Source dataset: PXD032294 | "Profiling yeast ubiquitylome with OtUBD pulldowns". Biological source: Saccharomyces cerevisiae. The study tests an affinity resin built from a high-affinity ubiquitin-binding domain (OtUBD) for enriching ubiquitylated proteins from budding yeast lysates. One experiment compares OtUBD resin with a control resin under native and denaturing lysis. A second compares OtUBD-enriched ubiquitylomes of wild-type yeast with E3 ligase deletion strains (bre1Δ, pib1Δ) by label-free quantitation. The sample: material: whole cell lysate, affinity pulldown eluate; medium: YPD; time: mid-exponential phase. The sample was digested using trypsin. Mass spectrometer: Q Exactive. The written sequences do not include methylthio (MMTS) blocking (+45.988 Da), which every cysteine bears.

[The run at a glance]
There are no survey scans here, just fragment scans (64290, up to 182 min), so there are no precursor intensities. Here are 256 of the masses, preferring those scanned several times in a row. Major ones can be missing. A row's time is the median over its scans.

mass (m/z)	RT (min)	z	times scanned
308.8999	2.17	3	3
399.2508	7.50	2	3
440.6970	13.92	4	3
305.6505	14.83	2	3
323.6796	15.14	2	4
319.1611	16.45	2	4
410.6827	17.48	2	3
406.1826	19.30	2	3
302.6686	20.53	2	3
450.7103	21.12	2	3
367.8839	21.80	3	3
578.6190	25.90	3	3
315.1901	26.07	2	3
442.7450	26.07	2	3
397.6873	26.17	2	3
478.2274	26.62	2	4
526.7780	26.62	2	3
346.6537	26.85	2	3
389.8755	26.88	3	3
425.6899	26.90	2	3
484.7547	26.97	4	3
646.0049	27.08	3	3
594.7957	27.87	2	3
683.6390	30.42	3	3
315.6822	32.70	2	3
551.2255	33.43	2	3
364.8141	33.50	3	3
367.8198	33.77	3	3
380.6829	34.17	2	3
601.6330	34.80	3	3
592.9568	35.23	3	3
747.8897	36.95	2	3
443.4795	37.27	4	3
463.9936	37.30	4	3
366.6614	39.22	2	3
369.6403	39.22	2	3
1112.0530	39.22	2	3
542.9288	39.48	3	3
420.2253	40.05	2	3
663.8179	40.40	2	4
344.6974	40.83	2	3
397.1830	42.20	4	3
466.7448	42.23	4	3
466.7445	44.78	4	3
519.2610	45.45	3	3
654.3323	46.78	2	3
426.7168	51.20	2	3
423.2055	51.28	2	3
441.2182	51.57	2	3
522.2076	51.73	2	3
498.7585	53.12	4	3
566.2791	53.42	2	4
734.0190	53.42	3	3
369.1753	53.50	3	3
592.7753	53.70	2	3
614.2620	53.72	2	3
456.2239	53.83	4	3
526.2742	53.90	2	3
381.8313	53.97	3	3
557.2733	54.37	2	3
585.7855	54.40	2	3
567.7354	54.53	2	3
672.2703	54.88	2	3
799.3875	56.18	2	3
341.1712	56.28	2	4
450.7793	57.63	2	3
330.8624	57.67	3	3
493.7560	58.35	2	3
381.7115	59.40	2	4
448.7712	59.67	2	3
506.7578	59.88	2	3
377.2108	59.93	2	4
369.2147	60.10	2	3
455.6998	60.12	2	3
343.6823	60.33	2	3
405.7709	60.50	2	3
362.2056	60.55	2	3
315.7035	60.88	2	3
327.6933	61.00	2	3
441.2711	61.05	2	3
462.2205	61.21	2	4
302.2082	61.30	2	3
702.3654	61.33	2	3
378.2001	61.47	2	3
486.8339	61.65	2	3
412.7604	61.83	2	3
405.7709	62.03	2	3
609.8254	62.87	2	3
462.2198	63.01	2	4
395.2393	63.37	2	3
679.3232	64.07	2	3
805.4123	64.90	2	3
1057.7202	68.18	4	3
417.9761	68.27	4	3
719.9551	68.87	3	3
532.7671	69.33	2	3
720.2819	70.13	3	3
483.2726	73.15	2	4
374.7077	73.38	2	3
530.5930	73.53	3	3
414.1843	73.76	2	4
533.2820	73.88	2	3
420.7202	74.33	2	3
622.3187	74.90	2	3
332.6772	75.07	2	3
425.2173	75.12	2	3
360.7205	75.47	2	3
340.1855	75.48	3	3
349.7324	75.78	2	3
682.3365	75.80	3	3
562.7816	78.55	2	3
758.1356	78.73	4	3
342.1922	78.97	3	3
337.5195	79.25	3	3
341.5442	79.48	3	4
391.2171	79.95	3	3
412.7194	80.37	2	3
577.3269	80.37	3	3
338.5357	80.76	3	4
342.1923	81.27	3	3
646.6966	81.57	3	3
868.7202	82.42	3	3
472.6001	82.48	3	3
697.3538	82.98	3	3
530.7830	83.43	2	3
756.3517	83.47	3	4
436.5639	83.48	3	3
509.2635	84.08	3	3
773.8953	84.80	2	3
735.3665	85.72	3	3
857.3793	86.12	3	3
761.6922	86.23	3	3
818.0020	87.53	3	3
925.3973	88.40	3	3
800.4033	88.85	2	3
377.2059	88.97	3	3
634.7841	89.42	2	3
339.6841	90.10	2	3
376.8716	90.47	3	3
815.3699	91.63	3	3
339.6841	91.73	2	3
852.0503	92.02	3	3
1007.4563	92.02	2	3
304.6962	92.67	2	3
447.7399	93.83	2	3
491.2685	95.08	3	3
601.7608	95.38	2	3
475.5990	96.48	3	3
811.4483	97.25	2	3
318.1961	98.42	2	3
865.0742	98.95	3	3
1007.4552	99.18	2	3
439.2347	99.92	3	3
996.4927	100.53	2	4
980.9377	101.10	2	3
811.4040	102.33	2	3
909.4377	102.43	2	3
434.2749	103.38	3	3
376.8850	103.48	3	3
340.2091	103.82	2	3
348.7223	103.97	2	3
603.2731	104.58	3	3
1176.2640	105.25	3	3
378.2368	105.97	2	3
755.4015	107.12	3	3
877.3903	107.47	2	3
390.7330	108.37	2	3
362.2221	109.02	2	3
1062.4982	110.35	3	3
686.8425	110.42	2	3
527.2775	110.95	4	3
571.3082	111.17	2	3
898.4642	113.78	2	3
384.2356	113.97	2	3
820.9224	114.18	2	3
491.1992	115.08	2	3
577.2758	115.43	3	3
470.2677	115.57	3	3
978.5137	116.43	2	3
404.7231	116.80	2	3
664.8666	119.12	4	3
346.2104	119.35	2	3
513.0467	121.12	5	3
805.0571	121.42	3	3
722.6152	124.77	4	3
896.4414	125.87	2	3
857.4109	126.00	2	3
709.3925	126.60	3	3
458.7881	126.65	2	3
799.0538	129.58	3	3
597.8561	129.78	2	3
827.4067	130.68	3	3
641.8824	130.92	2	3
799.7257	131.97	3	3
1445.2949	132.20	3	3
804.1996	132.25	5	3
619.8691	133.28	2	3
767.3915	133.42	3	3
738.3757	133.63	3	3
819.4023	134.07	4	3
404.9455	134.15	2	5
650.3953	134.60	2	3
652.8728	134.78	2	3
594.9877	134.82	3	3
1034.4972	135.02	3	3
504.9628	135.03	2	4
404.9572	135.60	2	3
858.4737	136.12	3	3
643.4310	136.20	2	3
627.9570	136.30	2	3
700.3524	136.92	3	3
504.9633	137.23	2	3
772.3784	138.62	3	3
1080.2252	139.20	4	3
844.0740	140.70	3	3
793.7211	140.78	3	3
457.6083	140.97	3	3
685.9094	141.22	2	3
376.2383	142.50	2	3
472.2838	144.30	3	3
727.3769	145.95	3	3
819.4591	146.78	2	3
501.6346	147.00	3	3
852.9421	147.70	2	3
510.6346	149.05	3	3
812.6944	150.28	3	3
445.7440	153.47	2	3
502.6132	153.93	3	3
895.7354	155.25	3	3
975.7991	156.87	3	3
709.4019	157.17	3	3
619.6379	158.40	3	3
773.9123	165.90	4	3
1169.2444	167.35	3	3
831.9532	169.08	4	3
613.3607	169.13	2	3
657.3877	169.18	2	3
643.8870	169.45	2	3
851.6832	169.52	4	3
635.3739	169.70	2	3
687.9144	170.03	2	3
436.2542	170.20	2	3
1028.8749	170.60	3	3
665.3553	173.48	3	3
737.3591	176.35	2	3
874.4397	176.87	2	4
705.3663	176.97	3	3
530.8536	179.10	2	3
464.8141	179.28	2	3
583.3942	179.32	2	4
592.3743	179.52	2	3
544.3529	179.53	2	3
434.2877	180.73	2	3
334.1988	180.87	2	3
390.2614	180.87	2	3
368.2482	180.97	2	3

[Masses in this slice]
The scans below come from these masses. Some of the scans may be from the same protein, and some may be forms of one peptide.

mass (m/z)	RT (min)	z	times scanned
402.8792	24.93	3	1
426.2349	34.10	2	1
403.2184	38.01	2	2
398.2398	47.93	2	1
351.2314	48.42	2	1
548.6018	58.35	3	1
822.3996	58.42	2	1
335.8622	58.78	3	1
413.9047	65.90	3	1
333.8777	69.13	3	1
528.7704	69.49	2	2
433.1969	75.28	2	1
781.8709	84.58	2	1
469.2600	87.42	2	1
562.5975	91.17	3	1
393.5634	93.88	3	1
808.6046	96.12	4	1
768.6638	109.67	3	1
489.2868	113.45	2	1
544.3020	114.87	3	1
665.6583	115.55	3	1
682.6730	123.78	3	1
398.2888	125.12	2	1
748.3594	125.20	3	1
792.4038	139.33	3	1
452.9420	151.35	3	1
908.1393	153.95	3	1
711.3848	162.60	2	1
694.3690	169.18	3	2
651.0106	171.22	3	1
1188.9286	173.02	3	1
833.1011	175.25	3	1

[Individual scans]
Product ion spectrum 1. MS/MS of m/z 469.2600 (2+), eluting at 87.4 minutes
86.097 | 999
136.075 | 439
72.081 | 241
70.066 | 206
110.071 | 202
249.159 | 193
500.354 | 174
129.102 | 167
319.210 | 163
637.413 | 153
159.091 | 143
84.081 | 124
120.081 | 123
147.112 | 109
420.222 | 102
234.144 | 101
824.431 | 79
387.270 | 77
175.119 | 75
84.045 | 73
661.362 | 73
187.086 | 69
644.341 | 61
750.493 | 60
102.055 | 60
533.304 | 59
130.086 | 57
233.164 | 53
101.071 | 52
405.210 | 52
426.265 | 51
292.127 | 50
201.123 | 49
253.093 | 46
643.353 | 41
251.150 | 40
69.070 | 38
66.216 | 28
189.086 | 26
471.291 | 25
Labelled peaks: 147.112 y1 +K | 234.144 y2 +S | 420.222 y3 +W | 533.304 y4 +I | 661.362 y5 +Q | 824.431 y6 +Y | 405.210 b3 +IYQ | 129.102 y1-H2O | 130.086 y1-NH3 | 643.353 y5-H2O | 644.341 y5-NH3 | 249.159 a2 | 292.127 int(YQ) | 84.045 immonium Q-NH3 | 84.081 immonium K-NH3 | 86.097 immonium L/I | 101.071 immonium Q | 136.075 immonium Y | 159.091 immonium W
Interpretation: IYQIWSK
Estimated confidence: 99%

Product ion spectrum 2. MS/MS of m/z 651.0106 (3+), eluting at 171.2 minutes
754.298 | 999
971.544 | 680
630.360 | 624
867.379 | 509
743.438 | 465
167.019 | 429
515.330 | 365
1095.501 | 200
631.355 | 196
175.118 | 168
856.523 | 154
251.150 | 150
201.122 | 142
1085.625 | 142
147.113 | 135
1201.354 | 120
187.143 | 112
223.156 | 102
Labelled peaks: 175.118 y1 +R | 515.330 y4 +NLL | 630.360 y5 +D | 743.438 y6 +I | 856.523 y7 +L | 971.544 y8 +D | 251.150 b2 +HL | 754.298 b7 | 867.379 b8 +I | 1095.501 b10 +ID | 223.156 a2 | 201.122 int(LS)
Interpretation: HLSGN(deam)DEIIDLIDNLLR
Estimated confidence: 90%

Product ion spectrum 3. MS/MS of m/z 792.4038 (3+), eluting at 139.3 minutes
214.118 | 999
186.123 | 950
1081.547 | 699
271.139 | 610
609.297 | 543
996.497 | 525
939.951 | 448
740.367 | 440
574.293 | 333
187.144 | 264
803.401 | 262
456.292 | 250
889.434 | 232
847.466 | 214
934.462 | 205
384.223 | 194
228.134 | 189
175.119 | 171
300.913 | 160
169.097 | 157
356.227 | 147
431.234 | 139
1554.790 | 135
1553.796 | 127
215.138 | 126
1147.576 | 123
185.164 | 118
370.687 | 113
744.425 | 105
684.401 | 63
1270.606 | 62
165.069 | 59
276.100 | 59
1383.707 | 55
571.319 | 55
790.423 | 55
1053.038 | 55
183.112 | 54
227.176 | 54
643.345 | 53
Labelled peaks: 175.119 y1 +R | 609.297 y5 | 934.462 y8 +PID | 1147.576 y10 +GR | 574.293 y10^2 | 803.401 y14^2 | 889.434 y16^2 +GD | 939.951 y17^2 +T | 996.497 y18^2 +I | 1053.038 y19^2 +I | 1081.547 y20^2 +G | 214.118 b2 +NV | 271.139 b3 +G | 384.223 b4 +I | 186.123 a2 | 356.227 a4 | 187.144 int(IT-CO) | 215.138 int(IT) | 227.176 int(II)
Interpretation: NVGIITGDMLVN(deam)GRPIDASFER
Estimated confidence: 90%

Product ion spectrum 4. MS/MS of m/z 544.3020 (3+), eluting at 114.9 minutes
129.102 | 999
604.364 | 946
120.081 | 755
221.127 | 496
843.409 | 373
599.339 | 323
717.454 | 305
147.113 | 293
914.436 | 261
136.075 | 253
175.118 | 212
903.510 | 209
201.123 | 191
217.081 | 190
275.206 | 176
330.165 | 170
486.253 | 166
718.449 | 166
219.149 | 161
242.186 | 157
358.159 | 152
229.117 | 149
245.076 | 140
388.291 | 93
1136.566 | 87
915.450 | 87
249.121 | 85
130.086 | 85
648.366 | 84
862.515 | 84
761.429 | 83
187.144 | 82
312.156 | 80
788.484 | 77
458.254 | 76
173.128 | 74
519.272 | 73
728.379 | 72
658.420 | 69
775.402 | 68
Labelled peaks: 147.113 y1 +K | 275.206 y2 +K | 388.291 y3 +L | 604.364 y5 +SE | 717.454 y6 +L | 788.484 y7 +A | 903.510 y8 +D | 242.186 b2 +KI | 486.253 b4 +DE | 599.339 b5 +L | 728.379 b6 +E | 843.409 b7 +D | 914.436 b8 +A | 129.102 y1-H2O | 130.086 y1-NH3 | 173.128 int(LS-CO) | 201.123 int(LS) | 217.081 int(SE) | 229.117 int(ID) | 245.076 int(DE) | 312.156 int(LSE-H2O) | 330.165 int(LSE) | 358.159 int(IDE)
Interpretation: KIDELEDALSELKK
Estimated confidence: 99%

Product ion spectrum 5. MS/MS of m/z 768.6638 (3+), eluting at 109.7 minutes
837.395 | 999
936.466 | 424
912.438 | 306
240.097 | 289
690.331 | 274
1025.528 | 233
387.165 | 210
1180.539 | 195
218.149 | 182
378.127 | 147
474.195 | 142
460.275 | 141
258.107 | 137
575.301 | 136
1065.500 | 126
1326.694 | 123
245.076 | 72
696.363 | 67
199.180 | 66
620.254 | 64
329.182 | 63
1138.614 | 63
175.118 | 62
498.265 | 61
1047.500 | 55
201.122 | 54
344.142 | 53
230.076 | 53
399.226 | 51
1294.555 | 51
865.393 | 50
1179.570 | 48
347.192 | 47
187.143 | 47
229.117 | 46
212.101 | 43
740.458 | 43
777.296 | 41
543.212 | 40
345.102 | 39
Labelled peaks: 218.149 y2 +AK | 347.192 y3 +E | 460.275 y4 +L | 575.301 y5 +D | 690.331 y6 +D | 837.395 y7 +F | 936.466 y8 +V | 1065.500 y9 +E | 1180.539 y10 +D | 1294.555 y11 +N | 258.107 b2 +EQ | 201.122 y2-NH3 | 329.182 y3-H2O | 1047.500 y9-H2O | 240.097 b2-H2O | 387.165 b3-H2O | 474.195 b4-H2O | 777.296 b7-H2O | 229.117 int(EV) | 230.076 int(ND) | 245.076 int(DE) | 344.142 int(DEV) | 378.127 int(FDD)
Interpretation: EQFSSESSGANDEVFDDLEAK
Estimated confidence: 99%

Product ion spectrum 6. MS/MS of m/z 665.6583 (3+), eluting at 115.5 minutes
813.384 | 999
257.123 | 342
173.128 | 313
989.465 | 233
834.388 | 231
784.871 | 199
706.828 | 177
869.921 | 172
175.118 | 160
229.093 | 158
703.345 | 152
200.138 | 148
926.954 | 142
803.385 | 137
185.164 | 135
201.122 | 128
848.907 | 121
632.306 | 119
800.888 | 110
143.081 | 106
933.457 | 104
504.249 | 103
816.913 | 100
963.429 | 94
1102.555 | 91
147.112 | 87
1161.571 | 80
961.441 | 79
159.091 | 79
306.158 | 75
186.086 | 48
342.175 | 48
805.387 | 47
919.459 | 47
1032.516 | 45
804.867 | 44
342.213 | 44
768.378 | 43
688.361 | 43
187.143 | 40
Labelled peaks: 175.118 y1 +R | 306.158 y2 +M | 961.441 y8 | 933.457 b7
Interpretation: EYRLEEITPQSIDDMR
Estimated confidence: 75%
Competing matches: another sequence or form, 25%

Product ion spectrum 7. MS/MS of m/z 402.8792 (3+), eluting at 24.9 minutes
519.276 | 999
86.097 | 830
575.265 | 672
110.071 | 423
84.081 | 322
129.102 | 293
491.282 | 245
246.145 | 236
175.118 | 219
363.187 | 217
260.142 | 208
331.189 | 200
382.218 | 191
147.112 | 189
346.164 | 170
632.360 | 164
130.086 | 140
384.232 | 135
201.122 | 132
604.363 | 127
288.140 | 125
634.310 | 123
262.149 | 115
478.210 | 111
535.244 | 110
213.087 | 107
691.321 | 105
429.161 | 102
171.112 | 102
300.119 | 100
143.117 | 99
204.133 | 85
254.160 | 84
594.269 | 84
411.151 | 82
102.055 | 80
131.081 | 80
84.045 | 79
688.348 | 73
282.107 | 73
Labelled peaks: 147.112 y1 +K | 363.187 y3 +SE | 478.210 y4 +D | 575.265 y5 +P | 288.140 y5^2 | 688.348 y6 +L | 254.160 b2 +RP | 382.218 b3 +Q | 519.276 b4 +H | 260.142 b4^2 | 632.360 b5 +L | 129.102 y1-H2O | 130.086 y1-NH3 | 491.282 a4 | 604.363 a5 | 213.087 int(PD) | 282.107 int(PDS-H2O) | 300.119 int(PDS) | 429.161 int(PDSE) | 84.045 immonium E-H2O | 84.081 immonium K-NH3 | 86.097 immonium L/I | 102.055 immonium E | 110.071 immonium H
Interpretation: RPQHLPDSEK
Estimated confidence: 99%

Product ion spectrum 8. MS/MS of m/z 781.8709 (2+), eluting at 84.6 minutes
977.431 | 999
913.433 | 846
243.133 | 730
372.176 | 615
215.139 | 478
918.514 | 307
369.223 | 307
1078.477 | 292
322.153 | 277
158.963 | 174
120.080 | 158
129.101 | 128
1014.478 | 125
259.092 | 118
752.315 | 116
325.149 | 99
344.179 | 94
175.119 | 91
Labelled peaks: 175.119 y1 +R | 322.153 y2 +M(ox) | 752.315 y6 | 977.431 y8 +PQ | 1078.477 y9 +T | 243.133 b2 +LE | 372.176 b3 +E | 913.433 y8-CH4SO | 1014.478 y9-CH4SO | 215.139 a2 | 344.179 a3 | 259.092 int(EE)
Interpretation: LEEITPQSIDDM(ox)R
Estimated confidence: 99%

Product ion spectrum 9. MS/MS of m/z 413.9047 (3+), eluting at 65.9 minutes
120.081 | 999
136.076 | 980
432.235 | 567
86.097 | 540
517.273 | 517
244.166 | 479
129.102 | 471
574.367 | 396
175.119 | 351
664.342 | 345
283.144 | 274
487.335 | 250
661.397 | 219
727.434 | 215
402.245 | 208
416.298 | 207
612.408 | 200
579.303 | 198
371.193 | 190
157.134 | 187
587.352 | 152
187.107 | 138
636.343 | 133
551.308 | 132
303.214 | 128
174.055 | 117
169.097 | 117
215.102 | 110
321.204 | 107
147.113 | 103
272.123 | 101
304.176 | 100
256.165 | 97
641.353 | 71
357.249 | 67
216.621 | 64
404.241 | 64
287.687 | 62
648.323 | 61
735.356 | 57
Labelled peaks: 175.119 y1 +R | 303.214 y2 +K | 416.298 y3 +L | 487.335 y4 +A | 574.367 y5 +S | 287.687 y5^2 | 661.397 y6 +S | 304.176 b2 +RF | 432.235 b3 +Q | 216.621 b3^2 | 579.303 b4 +F | 648.323 b5-H2O | 735.356 b6-H2O | 404.241 a3 | 551.308 a4 | 86.097 immonium L/I | 120.081 immonium F
Interpretation: RFQFSSALKR
Estimated confidence: 99%
Another precursor seems to contribute: VDGVVIPK [z=2] - 147.113 y1 | 215.102 b2 | 244.166 y2 | 272.123 b3 | 357.249 y3 | 371.193 b4 | 612.408 y6 | 727.434 y7

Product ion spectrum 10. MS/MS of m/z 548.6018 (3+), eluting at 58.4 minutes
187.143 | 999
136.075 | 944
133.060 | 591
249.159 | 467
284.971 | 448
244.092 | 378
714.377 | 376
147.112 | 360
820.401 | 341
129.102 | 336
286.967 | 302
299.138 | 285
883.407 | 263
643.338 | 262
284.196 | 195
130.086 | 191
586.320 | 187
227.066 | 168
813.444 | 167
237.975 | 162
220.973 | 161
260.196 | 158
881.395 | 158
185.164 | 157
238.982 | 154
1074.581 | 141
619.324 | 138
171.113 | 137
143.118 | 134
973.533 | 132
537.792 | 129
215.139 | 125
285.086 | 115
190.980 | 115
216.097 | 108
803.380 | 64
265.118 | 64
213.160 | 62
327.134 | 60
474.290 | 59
Labelled peaks: 147.112 y1 +K | 260.196 y2 +L | 474.290 y4 +DV | 973.533 y8 | 1074.581 y9 +T | 537.792 y9^2 | 619.324 y10^2 +Y | 244.092 b2 +DQ | 129.102 y1-H2O | 130.086 y1-NH3 | 227.066 b2-NH3 | 216.097 a2 | 136.075 immonium Y
Interpretation: DQYYTNQKEDVLK
Estimated confidence: 99%

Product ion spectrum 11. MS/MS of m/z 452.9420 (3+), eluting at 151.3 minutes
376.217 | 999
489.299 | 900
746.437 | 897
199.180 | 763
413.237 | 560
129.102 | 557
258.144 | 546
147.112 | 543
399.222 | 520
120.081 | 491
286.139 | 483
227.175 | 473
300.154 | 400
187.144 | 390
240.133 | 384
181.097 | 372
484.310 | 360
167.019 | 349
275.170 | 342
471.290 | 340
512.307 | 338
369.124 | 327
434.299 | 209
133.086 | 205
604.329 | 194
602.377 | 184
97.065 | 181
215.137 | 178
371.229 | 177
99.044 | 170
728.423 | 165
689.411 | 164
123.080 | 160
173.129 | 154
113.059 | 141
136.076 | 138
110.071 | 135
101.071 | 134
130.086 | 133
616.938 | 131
Labelled peaks: 147.112 y1 +K | 275.170 y2 +Q | 376.217 y3 +T | 489.299 y4 +L | 602.377 y5 +I | 689.411 y6 +S | 746.437 y7 +G | 227.175 b2 +LL | 413.237 b4 +AD | 512.307 b5 +V | 129.102 y1-H2O | 130.086 y1-NH3 | 258.144 y2-NH3 | 471.290 y4-H2O | 728.423 y7-H2O | 199.180 a2 | 484.310 a5 | 187.144 int(LT-CO) | 215.137 int(LT) | 286.139 int(ADV) | 300.154 int(LAD) | 371.229 int(GSIL) | 399.222 int(LADV) | 101.071 immonium Q
Interpretation: LLADVVGSILTQK
Estimated confidence: 99%

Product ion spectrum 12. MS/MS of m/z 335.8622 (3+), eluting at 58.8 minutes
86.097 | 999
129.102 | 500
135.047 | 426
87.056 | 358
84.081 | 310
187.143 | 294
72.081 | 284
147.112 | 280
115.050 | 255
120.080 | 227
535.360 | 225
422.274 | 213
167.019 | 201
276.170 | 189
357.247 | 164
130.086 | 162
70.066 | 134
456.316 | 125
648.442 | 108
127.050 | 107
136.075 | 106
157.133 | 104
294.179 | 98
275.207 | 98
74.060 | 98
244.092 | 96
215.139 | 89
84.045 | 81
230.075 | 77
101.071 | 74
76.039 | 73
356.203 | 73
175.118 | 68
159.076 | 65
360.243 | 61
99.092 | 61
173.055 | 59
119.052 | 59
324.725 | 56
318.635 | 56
Labelled peaks: 147.112 y1 +K | 74.060 y1^2 | 275.207 y2 +K | 422.274 y3 +F | 535.360 y4 +I | 648.442 y5 +L | 324.725 y5^2 | 360.243 y6^2 +A | 115.050 b2 +GG | 129.102 y1-H2O | 130.086 y1-NH3 | 87.056 a2 | 173.055 int(GD) | 230.075 int(GGD) | 244.092 int(GDA) | 276.170 int(FK) | 84.081 immonium K-NH3 | 86.097 immonium L/I | 120.080 immonium F
Interpretation: GGGDALIFKK
Estimated confidence: 99%

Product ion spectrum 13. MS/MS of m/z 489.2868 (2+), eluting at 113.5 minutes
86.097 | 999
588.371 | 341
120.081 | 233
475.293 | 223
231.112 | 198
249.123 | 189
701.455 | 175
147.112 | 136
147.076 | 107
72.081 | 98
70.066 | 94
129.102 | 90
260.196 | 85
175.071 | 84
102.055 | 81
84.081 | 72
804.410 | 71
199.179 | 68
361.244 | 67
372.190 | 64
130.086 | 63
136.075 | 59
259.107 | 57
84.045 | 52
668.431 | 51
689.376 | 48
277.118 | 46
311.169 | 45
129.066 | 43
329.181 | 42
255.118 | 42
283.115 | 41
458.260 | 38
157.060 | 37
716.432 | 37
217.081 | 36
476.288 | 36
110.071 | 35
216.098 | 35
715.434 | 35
Labelled peaks: 147.112 y1 +K | 260.196 y2 +L | 361.244 y3 +T | 588.371 y5 +LN | 701.455 y6 +L | 277.118 b2 +EF | 129.102 y1-H2O | 130.086 y1-NH3 | 458.260 y4-NH3 | 259.107 b2-H2O | 372.190 b3-H2O | 102.055 a1 | 249.123 a2 | 216.098 int(NT) | 311.169 int(LNT-H2O) | 329.181 int(LNT) | 84.045 immonium E-H2O | 84.081 immonium K-NH3 | 86.097 immonium L/I | 120.081 immonium F
Interpretation: EFLLNTLK
Estimated confidence: 99%

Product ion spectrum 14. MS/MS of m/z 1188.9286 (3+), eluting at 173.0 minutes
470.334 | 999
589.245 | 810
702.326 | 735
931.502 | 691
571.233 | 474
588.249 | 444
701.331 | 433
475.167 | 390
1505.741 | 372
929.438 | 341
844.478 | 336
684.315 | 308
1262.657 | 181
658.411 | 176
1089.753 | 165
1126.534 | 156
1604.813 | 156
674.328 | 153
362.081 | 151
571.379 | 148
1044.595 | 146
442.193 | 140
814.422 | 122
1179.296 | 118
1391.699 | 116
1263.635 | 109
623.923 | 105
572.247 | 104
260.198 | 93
Labelled peaks: 260.198 y2 +LK | 470.334 y4 +PL | 571.379 y5 +T | 658.411 y6 +S | 844.478 y8 +GE | 931.502 y9 +S | 1044.595 y10 +L | 1262.657 y12 +AM(ox) | 1391.699 y13 +E | 1505.741 y14 +N | 1604.813 y15 +V | 589.245 b6 | 702.326 b7 +I | 571.233 b6-H2O | 684.315 b7-H2O | 674.328 a7 | 362.081 int(PCD) | 475.167 int(IPCD) | 588.249 int(PCDLI) | 701.331 int(PCDLIL)
Interpretation: TAEESAIPCDLILLDGSAIVNEAM(ox)LSGESTPLLK via the M+2 peak
Estimated confidence: 90%

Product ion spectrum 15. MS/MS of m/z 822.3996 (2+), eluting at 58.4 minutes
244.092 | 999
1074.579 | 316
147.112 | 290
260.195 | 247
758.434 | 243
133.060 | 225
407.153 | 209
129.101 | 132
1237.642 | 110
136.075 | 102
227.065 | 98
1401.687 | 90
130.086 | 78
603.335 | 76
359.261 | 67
Same neutral mass as scan 10, at another charge and at about the same time. Recurring here: scan 10's b2, y1, y2 and y9.
Labelled peaks: 147.112 y1 +K | 260.195 y2 +L | 359.261 y3 +V | 603.335 y5 +ED | 1074.579 y9 | 1237.642 y10 +Y | 244.092 b2 +DQ | 407.153 b3 +Y | 129.101 y1-H2O | 130.086 y1-NH3 | 227.065 b2-NH3 | 136.075 immonium Y
Interpretation: DQYYTNQKEDVLK
Estimated confidence: 99%

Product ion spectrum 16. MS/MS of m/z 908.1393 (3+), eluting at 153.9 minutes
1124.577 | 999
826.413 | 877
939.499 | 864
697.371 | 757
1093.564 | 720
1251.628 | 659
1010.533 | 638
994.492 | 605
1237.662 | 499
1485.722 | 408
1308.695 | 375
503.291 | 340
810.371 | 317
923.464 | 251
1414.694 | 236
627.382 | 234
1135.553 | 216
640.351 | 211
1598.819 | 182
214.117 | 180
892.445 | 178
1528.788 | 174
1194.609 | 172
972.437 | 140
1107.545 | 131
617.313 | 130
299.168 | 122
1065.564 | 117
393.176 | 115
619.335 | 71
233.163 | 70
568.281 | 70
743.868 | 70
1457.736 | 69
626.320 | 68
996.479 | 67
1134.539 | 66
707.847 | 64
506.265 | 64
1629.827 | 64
Labelled peaks: 503.291 y4 | 640.351 y5 +H | 697.371 y6 +G | 826.413 y7 +E | 939.499 y8 +L | 1010.533 y9 +A | 1124.577 y10 +N | 1237.662 y11 +L | 619.335 y11^2 | 1308.695 y12 +A | 1528.788 y14 +GY | 1629.827 y15 +T | 810.371 b6 | 923.464 b7 +I | 994.492 b8 +A | 1093.564 b9 +V | 1194.609 b10 +T | 1251.628 b11 +G | 626.320 b11^2 | 1414.694 b12 +Y | 707.847 b12^2 | 1485.722 b13 +A | 1598.819 b14 +L | 892.445 b16^2 +NA | 1107.545 y10-NH3 | 617.313 b11-H2O^2 | 233.163 a2 | 1065.564 a9 | 1457.736 a13 | 299.168 int(ALN) | 393.176 int(TGYA)
Interpretation: LFDRYDIAVTGYALNALEGHSQLR
Estimated confidence: 99%

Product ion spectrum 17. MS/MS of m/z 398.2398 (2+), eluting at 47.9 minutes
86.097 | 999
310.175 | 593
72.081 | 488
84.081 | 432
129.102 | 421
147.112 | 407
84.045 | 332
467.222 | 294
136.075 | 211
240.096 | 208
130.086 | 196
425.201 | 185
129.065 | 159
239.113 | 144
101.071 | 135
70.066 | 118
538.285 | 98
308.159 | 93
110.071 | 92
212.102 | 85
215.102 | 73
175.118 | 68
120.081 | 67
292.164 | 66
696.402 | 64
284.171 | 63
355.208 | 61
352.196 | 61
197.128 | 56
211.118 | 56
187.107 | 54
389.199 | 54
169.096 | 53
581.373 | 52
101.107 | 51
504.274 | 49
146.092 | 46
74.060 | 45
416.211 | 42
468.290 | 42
Labelled peaks: 147.112 y1 +K | 284.171 y2 +H | 355.208 y3 +A | 468.290 y4 +L | 581.373 y5 +L | 696.402 y6 +D | 215.102 b2 +VD | 129.102 y1-H2O | 130.086 y1-NH3 | 310.175 b3-H2O | 187.107 a2 | 72.081 immonium V | 84.081 immonium K-NH3 | 86.097 immonium L/I | 101.107 immonium K | 110.071 immonium H
Interpretation: VDLLAHK
Estimated confidence: 99%

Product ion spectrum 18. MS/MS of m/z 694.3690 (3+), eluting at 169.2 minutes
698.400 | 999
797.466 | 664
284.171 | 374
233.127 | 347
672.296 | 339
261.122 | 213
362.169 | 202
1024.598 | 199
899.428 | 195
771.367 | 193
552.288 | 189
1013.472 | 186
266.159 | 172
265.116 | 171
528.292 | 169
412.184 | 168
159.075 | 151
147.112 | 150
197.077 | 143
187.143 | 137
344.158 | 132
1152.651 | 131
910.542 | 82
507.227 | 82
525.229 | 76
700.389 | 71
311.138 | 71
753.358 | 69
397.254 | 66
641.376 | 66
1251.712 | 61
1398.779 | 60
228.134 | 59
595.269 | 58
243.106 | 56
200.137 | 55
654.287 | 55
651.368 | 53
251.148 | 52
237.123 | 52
Labelled peaks: 147.112 y1 +K | 284.171 y2 +H | 397.254 y3 +L | 528.292 y4 +M | 641.376 y5 +I | 698.400 y6 +G | 797.466 y7 +V | 910.542 y8 +L | 1024.598 y9 +N | 1152.651 y10 +Q | 1251.712 y11 +V | 1398.779 y12 +F | 159.075 b2 +AS | 266.159 y2-H2O | 228.134 a3 | 233.127 int(PY-CO) | 237.123 int(YT-CO) | 243.106 int(QN) | 251.148 int(LH) | 261.122 int(PY) | 265.116 int(YT) | 311.138 int(YF) | 344.158 int(PYT-H2O) | 362.169 int(PYT) | 412.184 int(TYF) | 525.229 int(PYTY) | 672.296 int(PYTYF) | 771.367 int(PYTYFV)
Interpretation: ASPYTYFVQNLVGIMLHK
Estimated confidence: 99%

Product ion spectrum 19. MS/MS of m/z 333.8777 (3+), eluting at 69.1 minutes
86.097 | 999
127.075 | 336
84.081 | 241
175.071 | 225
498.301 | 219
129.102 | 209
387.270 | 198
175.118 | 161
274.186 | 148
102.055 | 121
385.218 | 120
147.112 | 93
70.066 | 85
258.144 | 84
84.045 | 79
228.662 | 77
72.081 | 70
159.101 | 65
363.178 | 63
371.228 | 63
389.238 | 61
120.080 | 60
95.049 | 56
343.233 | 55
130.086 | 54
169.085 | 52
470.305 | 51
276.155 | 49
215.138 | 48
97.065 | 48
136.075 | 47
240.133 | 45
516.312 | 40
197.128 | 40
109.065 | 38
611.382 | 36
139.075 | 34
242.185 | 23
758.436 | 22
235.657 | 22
Labelled peaks: 175.118 y1 +R | 274.186 y2 +V | 387.270 y3 +L | 516.312 y4 +E | 758.436 y6 +EI | 242.185 b2 +LK | 371.228 b3 +E | 498.301 y4-H2O | 611.382 y5-H2O | 343.233 a3 | 240.133 int(KE-H2O) | 258.144 int(KE) | 72.081 immonium V | 84.045 immonium E-H2O | 84.081 immonium K-NH3 | 86.097 immonium L/I | 102.055 immonium E
Interpretation: LKEIELVR
Estimated confidence: 98%

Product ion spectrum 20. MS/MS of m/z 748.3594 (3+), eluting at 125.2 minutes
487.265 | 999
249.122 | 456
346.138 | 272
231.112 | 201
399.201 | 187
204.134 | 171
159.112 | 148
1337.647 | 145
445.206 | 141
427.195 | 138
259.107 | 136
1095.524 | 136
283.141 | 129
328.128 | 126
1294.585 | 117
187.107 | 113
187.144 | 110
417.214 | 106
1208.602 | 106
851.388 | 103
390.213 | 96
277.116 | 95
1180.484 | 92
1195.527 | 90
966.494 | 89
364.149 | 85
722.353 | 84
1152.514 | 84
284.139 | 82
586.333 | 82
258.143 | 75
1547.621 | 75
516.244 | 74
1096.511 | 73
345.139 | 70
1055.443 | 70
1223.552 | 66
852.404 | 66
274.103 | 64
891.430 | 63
Labelled peaks: 204.134 y2 +GK | 390.213 y3 +W | 487.265 y4 +P | 586.333 y5 +V | 1095.524 y9 | 1208.602 y10 +L | 1337.647 y11 +E | 277.116 b2 +EF | 364.149 b3 +S | 187.107 y2-NH3 | 259.107 b2-H2O | 346.138 b3-H2O | 445.206 b4-H2O | 516.244 b5-H2O | 249.122 a2 | 258.143 int(SVA) | 274.103 int(ASD) | 284.139 int(PW) | 345.139 int(AASD)
Interpretation: EFSVAASDVELENEHVPWGK
Estimated confidence: 99%

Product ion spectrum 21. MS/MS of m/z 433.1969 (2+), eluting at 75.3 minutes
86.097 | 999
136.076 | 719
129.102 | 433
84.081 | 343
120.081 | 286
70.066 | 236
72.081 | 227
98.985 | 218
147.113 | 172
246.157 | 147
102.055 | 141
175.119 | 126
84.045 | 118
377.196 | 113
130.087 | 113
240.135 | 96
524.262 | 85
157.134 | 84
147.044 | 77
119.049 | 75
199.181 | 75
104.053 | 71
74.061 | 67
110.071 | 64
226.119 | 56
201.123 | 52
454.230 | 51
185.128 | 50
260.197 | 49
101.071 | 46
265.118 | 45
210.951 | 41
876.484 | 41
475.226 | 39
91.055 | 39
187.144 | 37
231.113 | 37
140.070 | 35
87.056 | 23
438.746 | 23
Labelled peaks: 175.119 y1 +R | 246.157 y2 +A | 377.196 y3 +M | 524.262 y4 +F | 84.045 a1 | 74.061 immonium T | 101.071 immonium Q | 102.055 immonium E | 104.053 immonium M | 120.081 immonium F
Interpretation: (pyro)-QTEFMAR
Estimated confidence: 99%

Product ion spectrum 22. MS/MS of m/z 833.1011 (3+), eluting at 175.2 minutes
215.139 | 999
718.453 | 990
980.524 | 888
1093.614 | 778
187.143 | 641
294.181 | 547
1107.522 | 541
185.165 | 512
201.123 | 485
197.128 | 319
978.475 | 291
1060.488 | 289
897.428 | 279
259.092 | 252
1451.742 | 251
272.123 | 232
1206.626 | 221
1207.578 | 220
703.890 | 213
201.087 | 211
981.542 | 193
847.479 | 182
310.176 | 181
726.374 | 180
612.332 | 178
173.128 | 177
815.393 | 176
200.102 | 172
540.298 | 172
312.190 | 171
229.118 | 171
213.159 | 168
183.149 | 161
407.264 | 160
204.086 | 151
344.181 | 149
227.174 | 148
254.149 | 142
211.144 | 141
Labelled peaks: 294.181 y2 +FK | 407.264 y3 +I | 718.453 y6 +PLT | 980.524 y8 +CL | 1093.614 y9 +L | 272.123 b3 +GVD | 312.190 int(PLT)
Interpretation: GVDASALEGATFGNILCLPLTIFK via the M+1 peak
Estimated confidence: 90%

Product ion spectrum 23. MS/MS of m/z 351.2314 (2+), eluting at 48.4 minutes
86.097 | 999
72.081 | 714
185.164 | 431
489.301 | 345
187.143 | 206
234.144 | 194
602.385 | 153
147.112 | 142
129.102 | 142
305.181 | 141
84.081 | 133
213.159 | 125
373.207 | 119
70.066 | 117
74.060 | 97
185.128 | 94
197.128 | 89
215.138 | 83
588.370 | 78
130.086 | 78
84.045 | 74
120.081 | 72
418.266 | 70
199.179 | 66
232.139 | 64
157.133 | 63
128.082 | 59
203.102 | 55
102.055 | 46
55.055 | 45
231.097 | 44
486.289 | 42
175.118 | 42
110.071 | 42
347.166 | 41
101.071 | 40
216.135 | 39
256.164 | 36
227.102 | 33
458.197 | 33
Labelled peaks: 147.112 y1 +K | 234.144 y2 +S | 305.181 y3 +A | 418.266 y4 +L | 489.301 y5 +A | 602.385 y6 +L | 213.159 b2 +VL | 129.102 y1-H2O | 130.086 y1-NH3 | 216.135 y2-H2O | 185.164 a2 | 157.133 int(LA-CO) | 185.128 int(LA) | 256.164 int(ALA) | 72.081 immonium V | 84.081 immonium K-NH3 | 86.097 immonium L/I
Interpretation: VLALASK
Estimated confidence: 99%

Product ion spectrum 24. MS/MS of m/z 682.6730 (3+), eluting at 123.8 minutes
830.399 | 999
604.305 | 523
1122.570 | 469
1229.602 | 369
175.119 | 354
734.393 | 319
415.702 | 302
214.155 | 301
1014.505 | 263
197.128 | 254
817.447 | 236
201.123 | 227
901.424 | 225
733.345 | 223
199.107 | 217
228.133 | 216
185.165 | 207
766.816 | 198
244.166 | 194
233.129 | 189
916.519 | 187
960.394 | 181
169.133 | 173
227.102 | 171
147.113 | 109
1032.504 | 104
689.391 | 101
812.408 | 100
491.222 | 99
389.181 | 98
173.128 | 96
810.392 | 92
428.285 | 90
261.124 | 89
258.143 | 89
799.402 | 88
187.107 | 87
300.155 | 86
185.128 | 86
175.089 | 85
Labelled peaks: 175.119 y1 +R | 491.222 y4 +NSD | 604.305 y5 +L | 733.345 y6 +E | 830.399 y7 +P | 415.702 y7^2 | 1032.504 y9 +TT | 901.424 b8 | 1014.505 b9 +L | 175.089 a2 | 300.155 int(TTP)
Interpretation: AMGLYHDLLTTPELNSDR
Estimated confidence: 90%

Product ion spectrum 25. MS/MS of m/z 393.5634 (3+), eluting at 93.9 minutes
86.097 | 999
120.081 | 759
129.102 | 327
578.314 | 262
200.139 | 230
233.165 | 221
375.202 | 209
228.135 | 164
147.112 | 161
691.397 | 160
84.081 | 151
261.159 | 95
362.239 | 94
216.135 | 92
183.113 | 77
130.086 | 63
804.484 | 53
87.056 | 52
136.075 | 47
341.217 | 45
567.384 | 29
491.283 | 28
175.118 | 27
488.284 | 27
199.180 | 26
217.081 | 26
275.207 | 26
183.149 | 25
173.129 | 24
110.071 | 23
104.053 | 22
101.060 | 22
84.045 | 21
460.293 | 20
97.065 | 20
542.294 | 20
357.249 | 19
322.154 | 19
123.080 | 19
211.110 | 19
Labelled peaks: 147.112 y1 +K | 275.207 y2 +K | 362.239 y3 +S | 491.283 y4 +E | 578.314 y5 +S | 691.397 y6 +L | 804.484 y7 +L | 261.159 b2 +FL | 375.202 b3 +N | 488.284 b4 +L | 129.102 y1-H2O | 130.086 y1-NH3 | 233.165 a2 | 460.293 a4 | 200.139 int(LN-CO) | 216.135 int(SK) | 217.081 int(SE) | 228.135 int(LN) | 341.217 int(LNL) | 84.045 immonium E-H2O | 84.081 immonium K-NH3 | 86.097 immonium L/I | 87.056 immonium N | 120.081 immonium F
Interpretation: FLNLLSESKK
Estimated confidence: 99%

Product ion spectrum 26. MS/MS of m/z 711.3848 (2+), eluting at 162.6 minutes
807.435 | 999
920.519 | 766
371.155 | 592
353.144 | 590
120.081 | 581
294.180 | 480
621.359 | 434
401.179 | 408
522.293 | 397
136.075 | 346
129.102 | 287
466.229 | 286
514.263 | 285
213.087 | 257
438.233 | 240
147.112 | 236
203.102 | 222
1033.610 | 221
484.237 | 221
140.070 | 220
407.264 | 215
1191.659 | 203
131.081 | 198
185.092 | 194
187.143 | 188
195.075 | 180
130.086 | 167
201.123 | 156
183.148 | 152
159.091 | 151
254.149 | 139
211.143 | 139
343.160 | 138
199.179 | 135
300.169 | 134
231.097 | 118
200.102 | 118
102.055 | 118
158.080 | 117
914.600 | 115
Labelled peaks: 147.112 y1 +K | 294.180 y2 +F | 407.264 y3 +I | 522.293 y4 +D | 621.359 y5 +V | 807.435 y6 +W | 920.519 y7 +L | 1033.610 y8 +L | 231.097 b2 +ET | 129.102 y1-H2O | 130.086 y1-NH3 | 213.087 b2-H2O | 371.155 b4-H2O | 484.237 b5-H2O | 102.055 a1 | 203.102 a2 | 300.169 int(LW) | 401.179 int(WVD) | 514.263 int(LWVD) | 120.081 immonium F | 159.091 immonium W
Interpretation: ETGTLLWVDIFK
Estimated confidence: 99%

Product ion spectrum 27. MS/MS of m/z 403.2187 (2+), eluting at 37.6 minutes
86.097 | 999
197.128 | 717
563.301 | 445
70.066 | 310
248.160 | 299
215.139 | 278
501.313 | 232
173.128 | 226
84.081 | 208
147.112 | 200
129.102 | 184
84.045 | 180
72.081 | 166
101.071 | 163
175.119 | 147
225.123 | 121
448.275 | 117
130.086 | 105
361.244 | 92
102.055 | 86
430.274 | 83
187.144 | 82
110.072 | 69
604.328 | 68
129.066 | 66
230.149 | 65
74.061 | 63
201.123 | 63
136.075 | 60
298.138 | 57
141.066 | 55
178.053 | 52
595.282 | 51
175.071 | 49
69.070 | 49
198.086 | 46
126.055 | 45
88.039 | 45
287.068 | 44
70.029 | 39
Labelled peaks: 147.112 y1 +K | 248.160 y2 +T | 448.275 y4 +LS | 563.301 y5 +D | 129.102 y1-H2O | 130.086 y1-NH3 | 230.149 y2-H2O | 430.274 y4-H2O | 225.123 b2-H2O | 102.055 a1 | 215.139 a2 | 173.128 int(LS-CO) | 201.123 int(LS) | 74.061 immonium T | 84.045 immonium E-H2O | 84.081 immonium K-NH3 | 86.097 immonium L/I | 88.039 immonium D
Interpretation: ELDLSTK
Estimated confidence: 75%
Competing matches: another sequence or form, 25%

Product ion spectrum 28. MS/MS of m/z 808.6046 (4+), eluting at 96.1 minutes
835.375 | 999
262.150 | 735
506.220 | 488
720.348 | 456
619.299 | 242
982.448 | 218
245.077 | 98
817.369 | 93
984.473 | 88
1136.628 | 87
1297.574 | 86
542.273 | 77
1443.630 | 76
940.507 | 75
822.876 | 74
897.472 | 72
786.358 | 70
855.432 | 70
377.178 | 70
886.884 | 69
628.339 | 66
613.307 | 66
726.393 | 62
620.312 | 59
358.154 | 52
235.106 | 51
Labelled peaks: 262.150 y2 +SR | 377.178 y3 +D | 506.220 y4 +E | 619.299 y5 +I | 720.348 y6 +T | 835.375 y7 +D | 982.448 y8 +F | 1297.574 y11 +SNN | 542.273 b4 | 613.307 b5 +A | 726.393 b6 +L | 855.432 b7 +E | 984.473 b8 +E | 1443.630 b12 | 786.358 b13^2 +Q | 817.369 y7-H2O | 245.077 int(ED)
Interpretation: KEFHALEESENEQAEYSNNFDTIEDSR
Estimated confidence: 99%

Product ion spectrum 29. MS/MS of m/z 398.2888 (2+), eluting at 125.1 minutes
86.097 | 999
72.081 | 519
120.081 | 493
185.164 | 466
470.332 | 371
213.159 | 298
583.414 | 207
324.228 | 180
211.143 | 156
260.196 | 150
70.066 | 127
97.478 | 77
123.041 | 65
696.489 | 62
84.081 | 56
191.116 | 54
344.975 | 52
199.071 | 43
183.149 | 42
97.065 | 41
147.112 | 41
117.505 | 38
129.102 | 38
Labelled peaks: 147.112 y1 +K | 260.196 y2 +L | 470.332 y4 +PL | 583.414 y5 +I | 213.159 b2 +VL | 129.102 y1-H2O | 185.164 a2 | 183.149 int(IP-CO) | 211.143 int(IP) | 324.228 int(LIP) | 70.066 immonium P | 72.081 immonium V | 84.081 immonium K-NH3 | 86.097 immonium L/I
Interpretation: VLIPLLK
Estimated confidence: 99%

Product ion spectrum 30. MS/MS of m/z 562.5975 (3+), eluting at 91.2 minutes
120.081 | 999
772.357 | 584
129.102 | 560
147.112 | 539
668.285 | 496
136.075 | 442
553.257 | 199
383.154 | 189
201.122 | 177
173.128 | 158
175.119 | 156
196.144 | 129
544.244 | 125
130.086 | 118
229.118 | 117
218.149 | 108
Labelled peaks: 147.112 y1 +K | 218.149 y2 +A | 553.257 y5 +GYD | 668.285 y6 +D | 544.244 b5 | 772.357 b7 +LD | 129.102 y1-H2O | 130.086 y1-NH3 | 201.122 y2-NH3 | 229.118 int(LD) | 120.081 immonium F | 136.075 immonium Y
Interpretation: NRADSLDFVDGYDAK
Estimated confidence: 90%

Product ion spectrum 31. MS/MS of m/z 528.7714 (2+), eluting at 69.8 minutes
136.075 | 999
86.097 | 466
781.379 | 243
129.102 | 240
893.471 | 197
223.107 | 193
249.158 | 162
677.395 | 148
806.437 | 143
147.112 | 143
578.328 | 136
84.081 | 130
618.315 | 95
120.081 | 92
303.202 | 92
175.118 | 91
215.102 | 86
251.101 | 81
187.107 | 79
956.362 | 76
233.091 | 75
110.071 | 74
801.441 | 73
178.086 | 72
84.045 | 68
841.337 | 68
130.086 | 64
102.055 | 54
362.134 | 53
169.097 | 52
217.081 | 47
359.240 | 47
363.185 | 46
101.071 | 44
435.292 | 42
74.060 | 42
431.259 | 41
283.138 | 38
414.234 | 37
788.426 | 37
Labelled peaks: 147.112 y1 +K | 303.202 y3 +GV | 431.259 y4 +Q | 578.328 y5 +F | 677.395 y6 +V | 806.437 y7 +E | 893.471 y8 +S | 251.101 b2 +YS | 129.102 y1-H2O | 130.086 y1-NH3 | 414.234 y4-NH3 | 788.426 y7-H2O | 233.091 b2-H2O | 362.134 b3-H2O | 223.107 a2 | 217.081 int(SE) | 84.045 immonium E-H2O | 84.081 immonium K-NH3 | 101.071 immonium Q | 102.055 immonium E | 120.081 immonium F | 136.075 immonium Y
Interpretation: YSEVFQGVK
Estimated confidence: 99%

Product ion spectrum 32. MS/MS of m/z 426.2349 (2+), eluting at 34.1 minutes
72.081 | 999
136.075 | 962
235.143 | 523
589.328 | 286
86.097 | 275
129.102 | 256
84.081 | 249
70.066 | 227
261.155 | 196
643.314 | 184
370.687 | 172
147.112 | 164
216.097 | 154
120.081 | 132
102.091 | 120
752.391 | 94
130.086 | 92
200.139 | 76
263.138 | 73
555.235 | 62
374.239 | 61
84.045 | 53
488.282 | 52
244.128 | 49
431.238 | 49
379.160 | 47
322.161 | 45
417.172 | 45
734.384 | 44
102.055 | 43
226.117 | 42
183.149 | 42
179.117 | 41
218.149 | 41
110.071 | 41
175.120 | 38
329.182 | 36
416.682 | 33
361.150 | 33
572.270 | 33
Labelled peaks: 147.112 y1 +K | 261.155 y2 +N | 374.239 y3 +I | 488.282 y4 +N | 589.328 y5 +T | 752.391 y6 +Y | 263.138 b2 +VY | 129.102 y1-H2O | 130.086 y1-NH3 | 244.128 y2-NH3 | 734.384 y6-H2O | 235.143 a2 | 216.097 int(TN) | 329.182 int(TNI) | 361.150 int(YTN-H2O) | 379.160 int(YTN) | 72.081 immonium V | 84.081 immonium K-NH3 | 86.097 immonium L/I | 136.075 immonium Y
Interpretation: VYTNINK
Estimated confidence: 99%

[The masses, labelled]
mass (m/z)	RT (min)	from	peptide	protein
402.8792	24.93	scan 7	RPQHLPDSEK	SNQ2
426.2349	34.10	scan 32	VYTNINK	CKA1
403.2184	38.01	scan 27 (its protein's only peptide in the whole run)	ELDLSTK (uncertain)	UBX3, if the peptide is right (rests on one peptide)
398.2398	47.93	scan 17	VDLLAHK	YBR053C
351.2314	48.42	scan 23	VLALASK	SPF1
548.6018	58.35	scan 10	DQYYTNQKEDVLK	CKA1
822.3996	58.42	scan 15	DQYYTNQKEDVLK	CKA1
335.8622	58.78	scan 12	GGGDALIFKK	SNQ2
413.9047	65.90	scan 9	RFQFSSALKR	SPF1
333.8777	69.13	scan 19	LKEIELVR	MLP1
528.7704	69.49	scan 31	YSEVFQGVK	CKA1
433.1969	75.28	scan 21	(pyro)-QTEFMAR	SPF1
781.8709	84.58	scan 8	LEEITPQSIDDM(ox)R	PAN3
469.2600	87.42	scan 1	IYQIWSK	PAN3
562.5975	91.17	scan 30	NRADSLDFVDGYDAK	NMD5
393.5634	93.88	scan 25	FLNLLSESKK	URB2
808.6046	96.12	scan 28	KEFHALEESENEQAEYSNNFDTIEDSR	HNM1
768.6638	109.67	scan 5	EQFSSESSGANDEVFDDLEAK	SNQ2
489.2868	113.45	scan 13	EFLLNTLK	SPF1
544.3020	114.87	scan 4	KIDELEDALSELKK	MLP1
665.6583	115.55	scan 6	EYRLEEITPQSIDDMR (uncertain)	PAN3, if the peptide is right
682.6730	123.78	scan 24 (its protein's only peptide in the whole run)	AMGLYHDLLTTPELNSDR	YBR238C (rests on one peptide)
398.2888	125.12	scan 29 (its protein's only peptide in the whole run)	VLIPLLK	LDB17 (rests on one peptide)
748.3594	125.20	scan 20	EFSVAASDVELENEHVPWGK	HNM1
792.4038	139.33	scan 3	NVGIITGDMLVN(deam)GRPIDASFER	SNQ2
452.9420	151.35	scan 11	LLADVVGSILTQK	NMD5
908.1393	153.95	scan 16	LFDRYDIAVTGYALNALEGHSQLR	SPF1
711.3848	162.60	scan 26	ETGTLLWVDIFK	YBR053C
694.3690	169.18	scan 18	ASPYTYFVQNLVGIMLHK	SNQ2
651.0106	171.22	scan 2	HLSGN(deam)DEIIDLIDNLLR	CKA1
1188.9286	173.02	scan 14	TAEESAIPCDLILLDGSAIVNEAM(ox)LSGESTPLLK via the M+2 peak	SPF1
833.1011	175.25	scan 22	GVDASALEGATFGNILCLPLTIFK via the M+1 peak	SNQ2

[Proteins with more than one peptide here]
- Scans 1 and 8: 2 peptides of PAN2-PAN3 deadenylation complex subunit PAN3 (PAN3, P36102). These scans cover residues 342-348 and 504-516 of its 679 residues. Scan 6 may belong here too.
- Scans 2, 10, 15, 31 and 32: 4 peptides of Casein kinase II subunit alpha (CKA1, P15790). These scans cover residues 11-17, 51-59, 104-116 and 329-345 of its 372 residues.
- Scans 3, 5, 7, 12, 18 and 22: 6 peptides of Protein SNQ2 (SNQ2, P32568). These scans cover residues 139-162, 797-806, 830-850, 906-927, 956-965 and 1367-1384 of its 1501 residues.
- Scans 4 and 19: 2 peptides of Protein MLP1 (MLP1, Q02455). These scans cover residues 152-159 and 808-821 of its 1875 residues.
- Scans 9, 13, 14, 16, 21 and 23: 6 peptides of Endoplasmic reticulum transmembrane helix translocase (SPF1, P39986). These scans cover residues 283-316, 579-588, 635-641, 757-780, 798-805 and 860-866 of its 1215 residues.
- Scans 11 and 30: 2 peptides of Nonsense-mediated mRNA decay protein 5 (NMD5, P46970). These scans cover residues 806-818 and 973-987 of its 1048 residues.
- Scans 17 and 26: 2 peptides of Uncharacterized protein YBR053C (YBR053C, P38235). These scans cover residues 35-46 and 182-188 of its 358 residues.
- Scans 20 and 28: 2 peptides of Choline transporter (HNM1, P19807). These scans cover residues 516-562 of its 563 residues.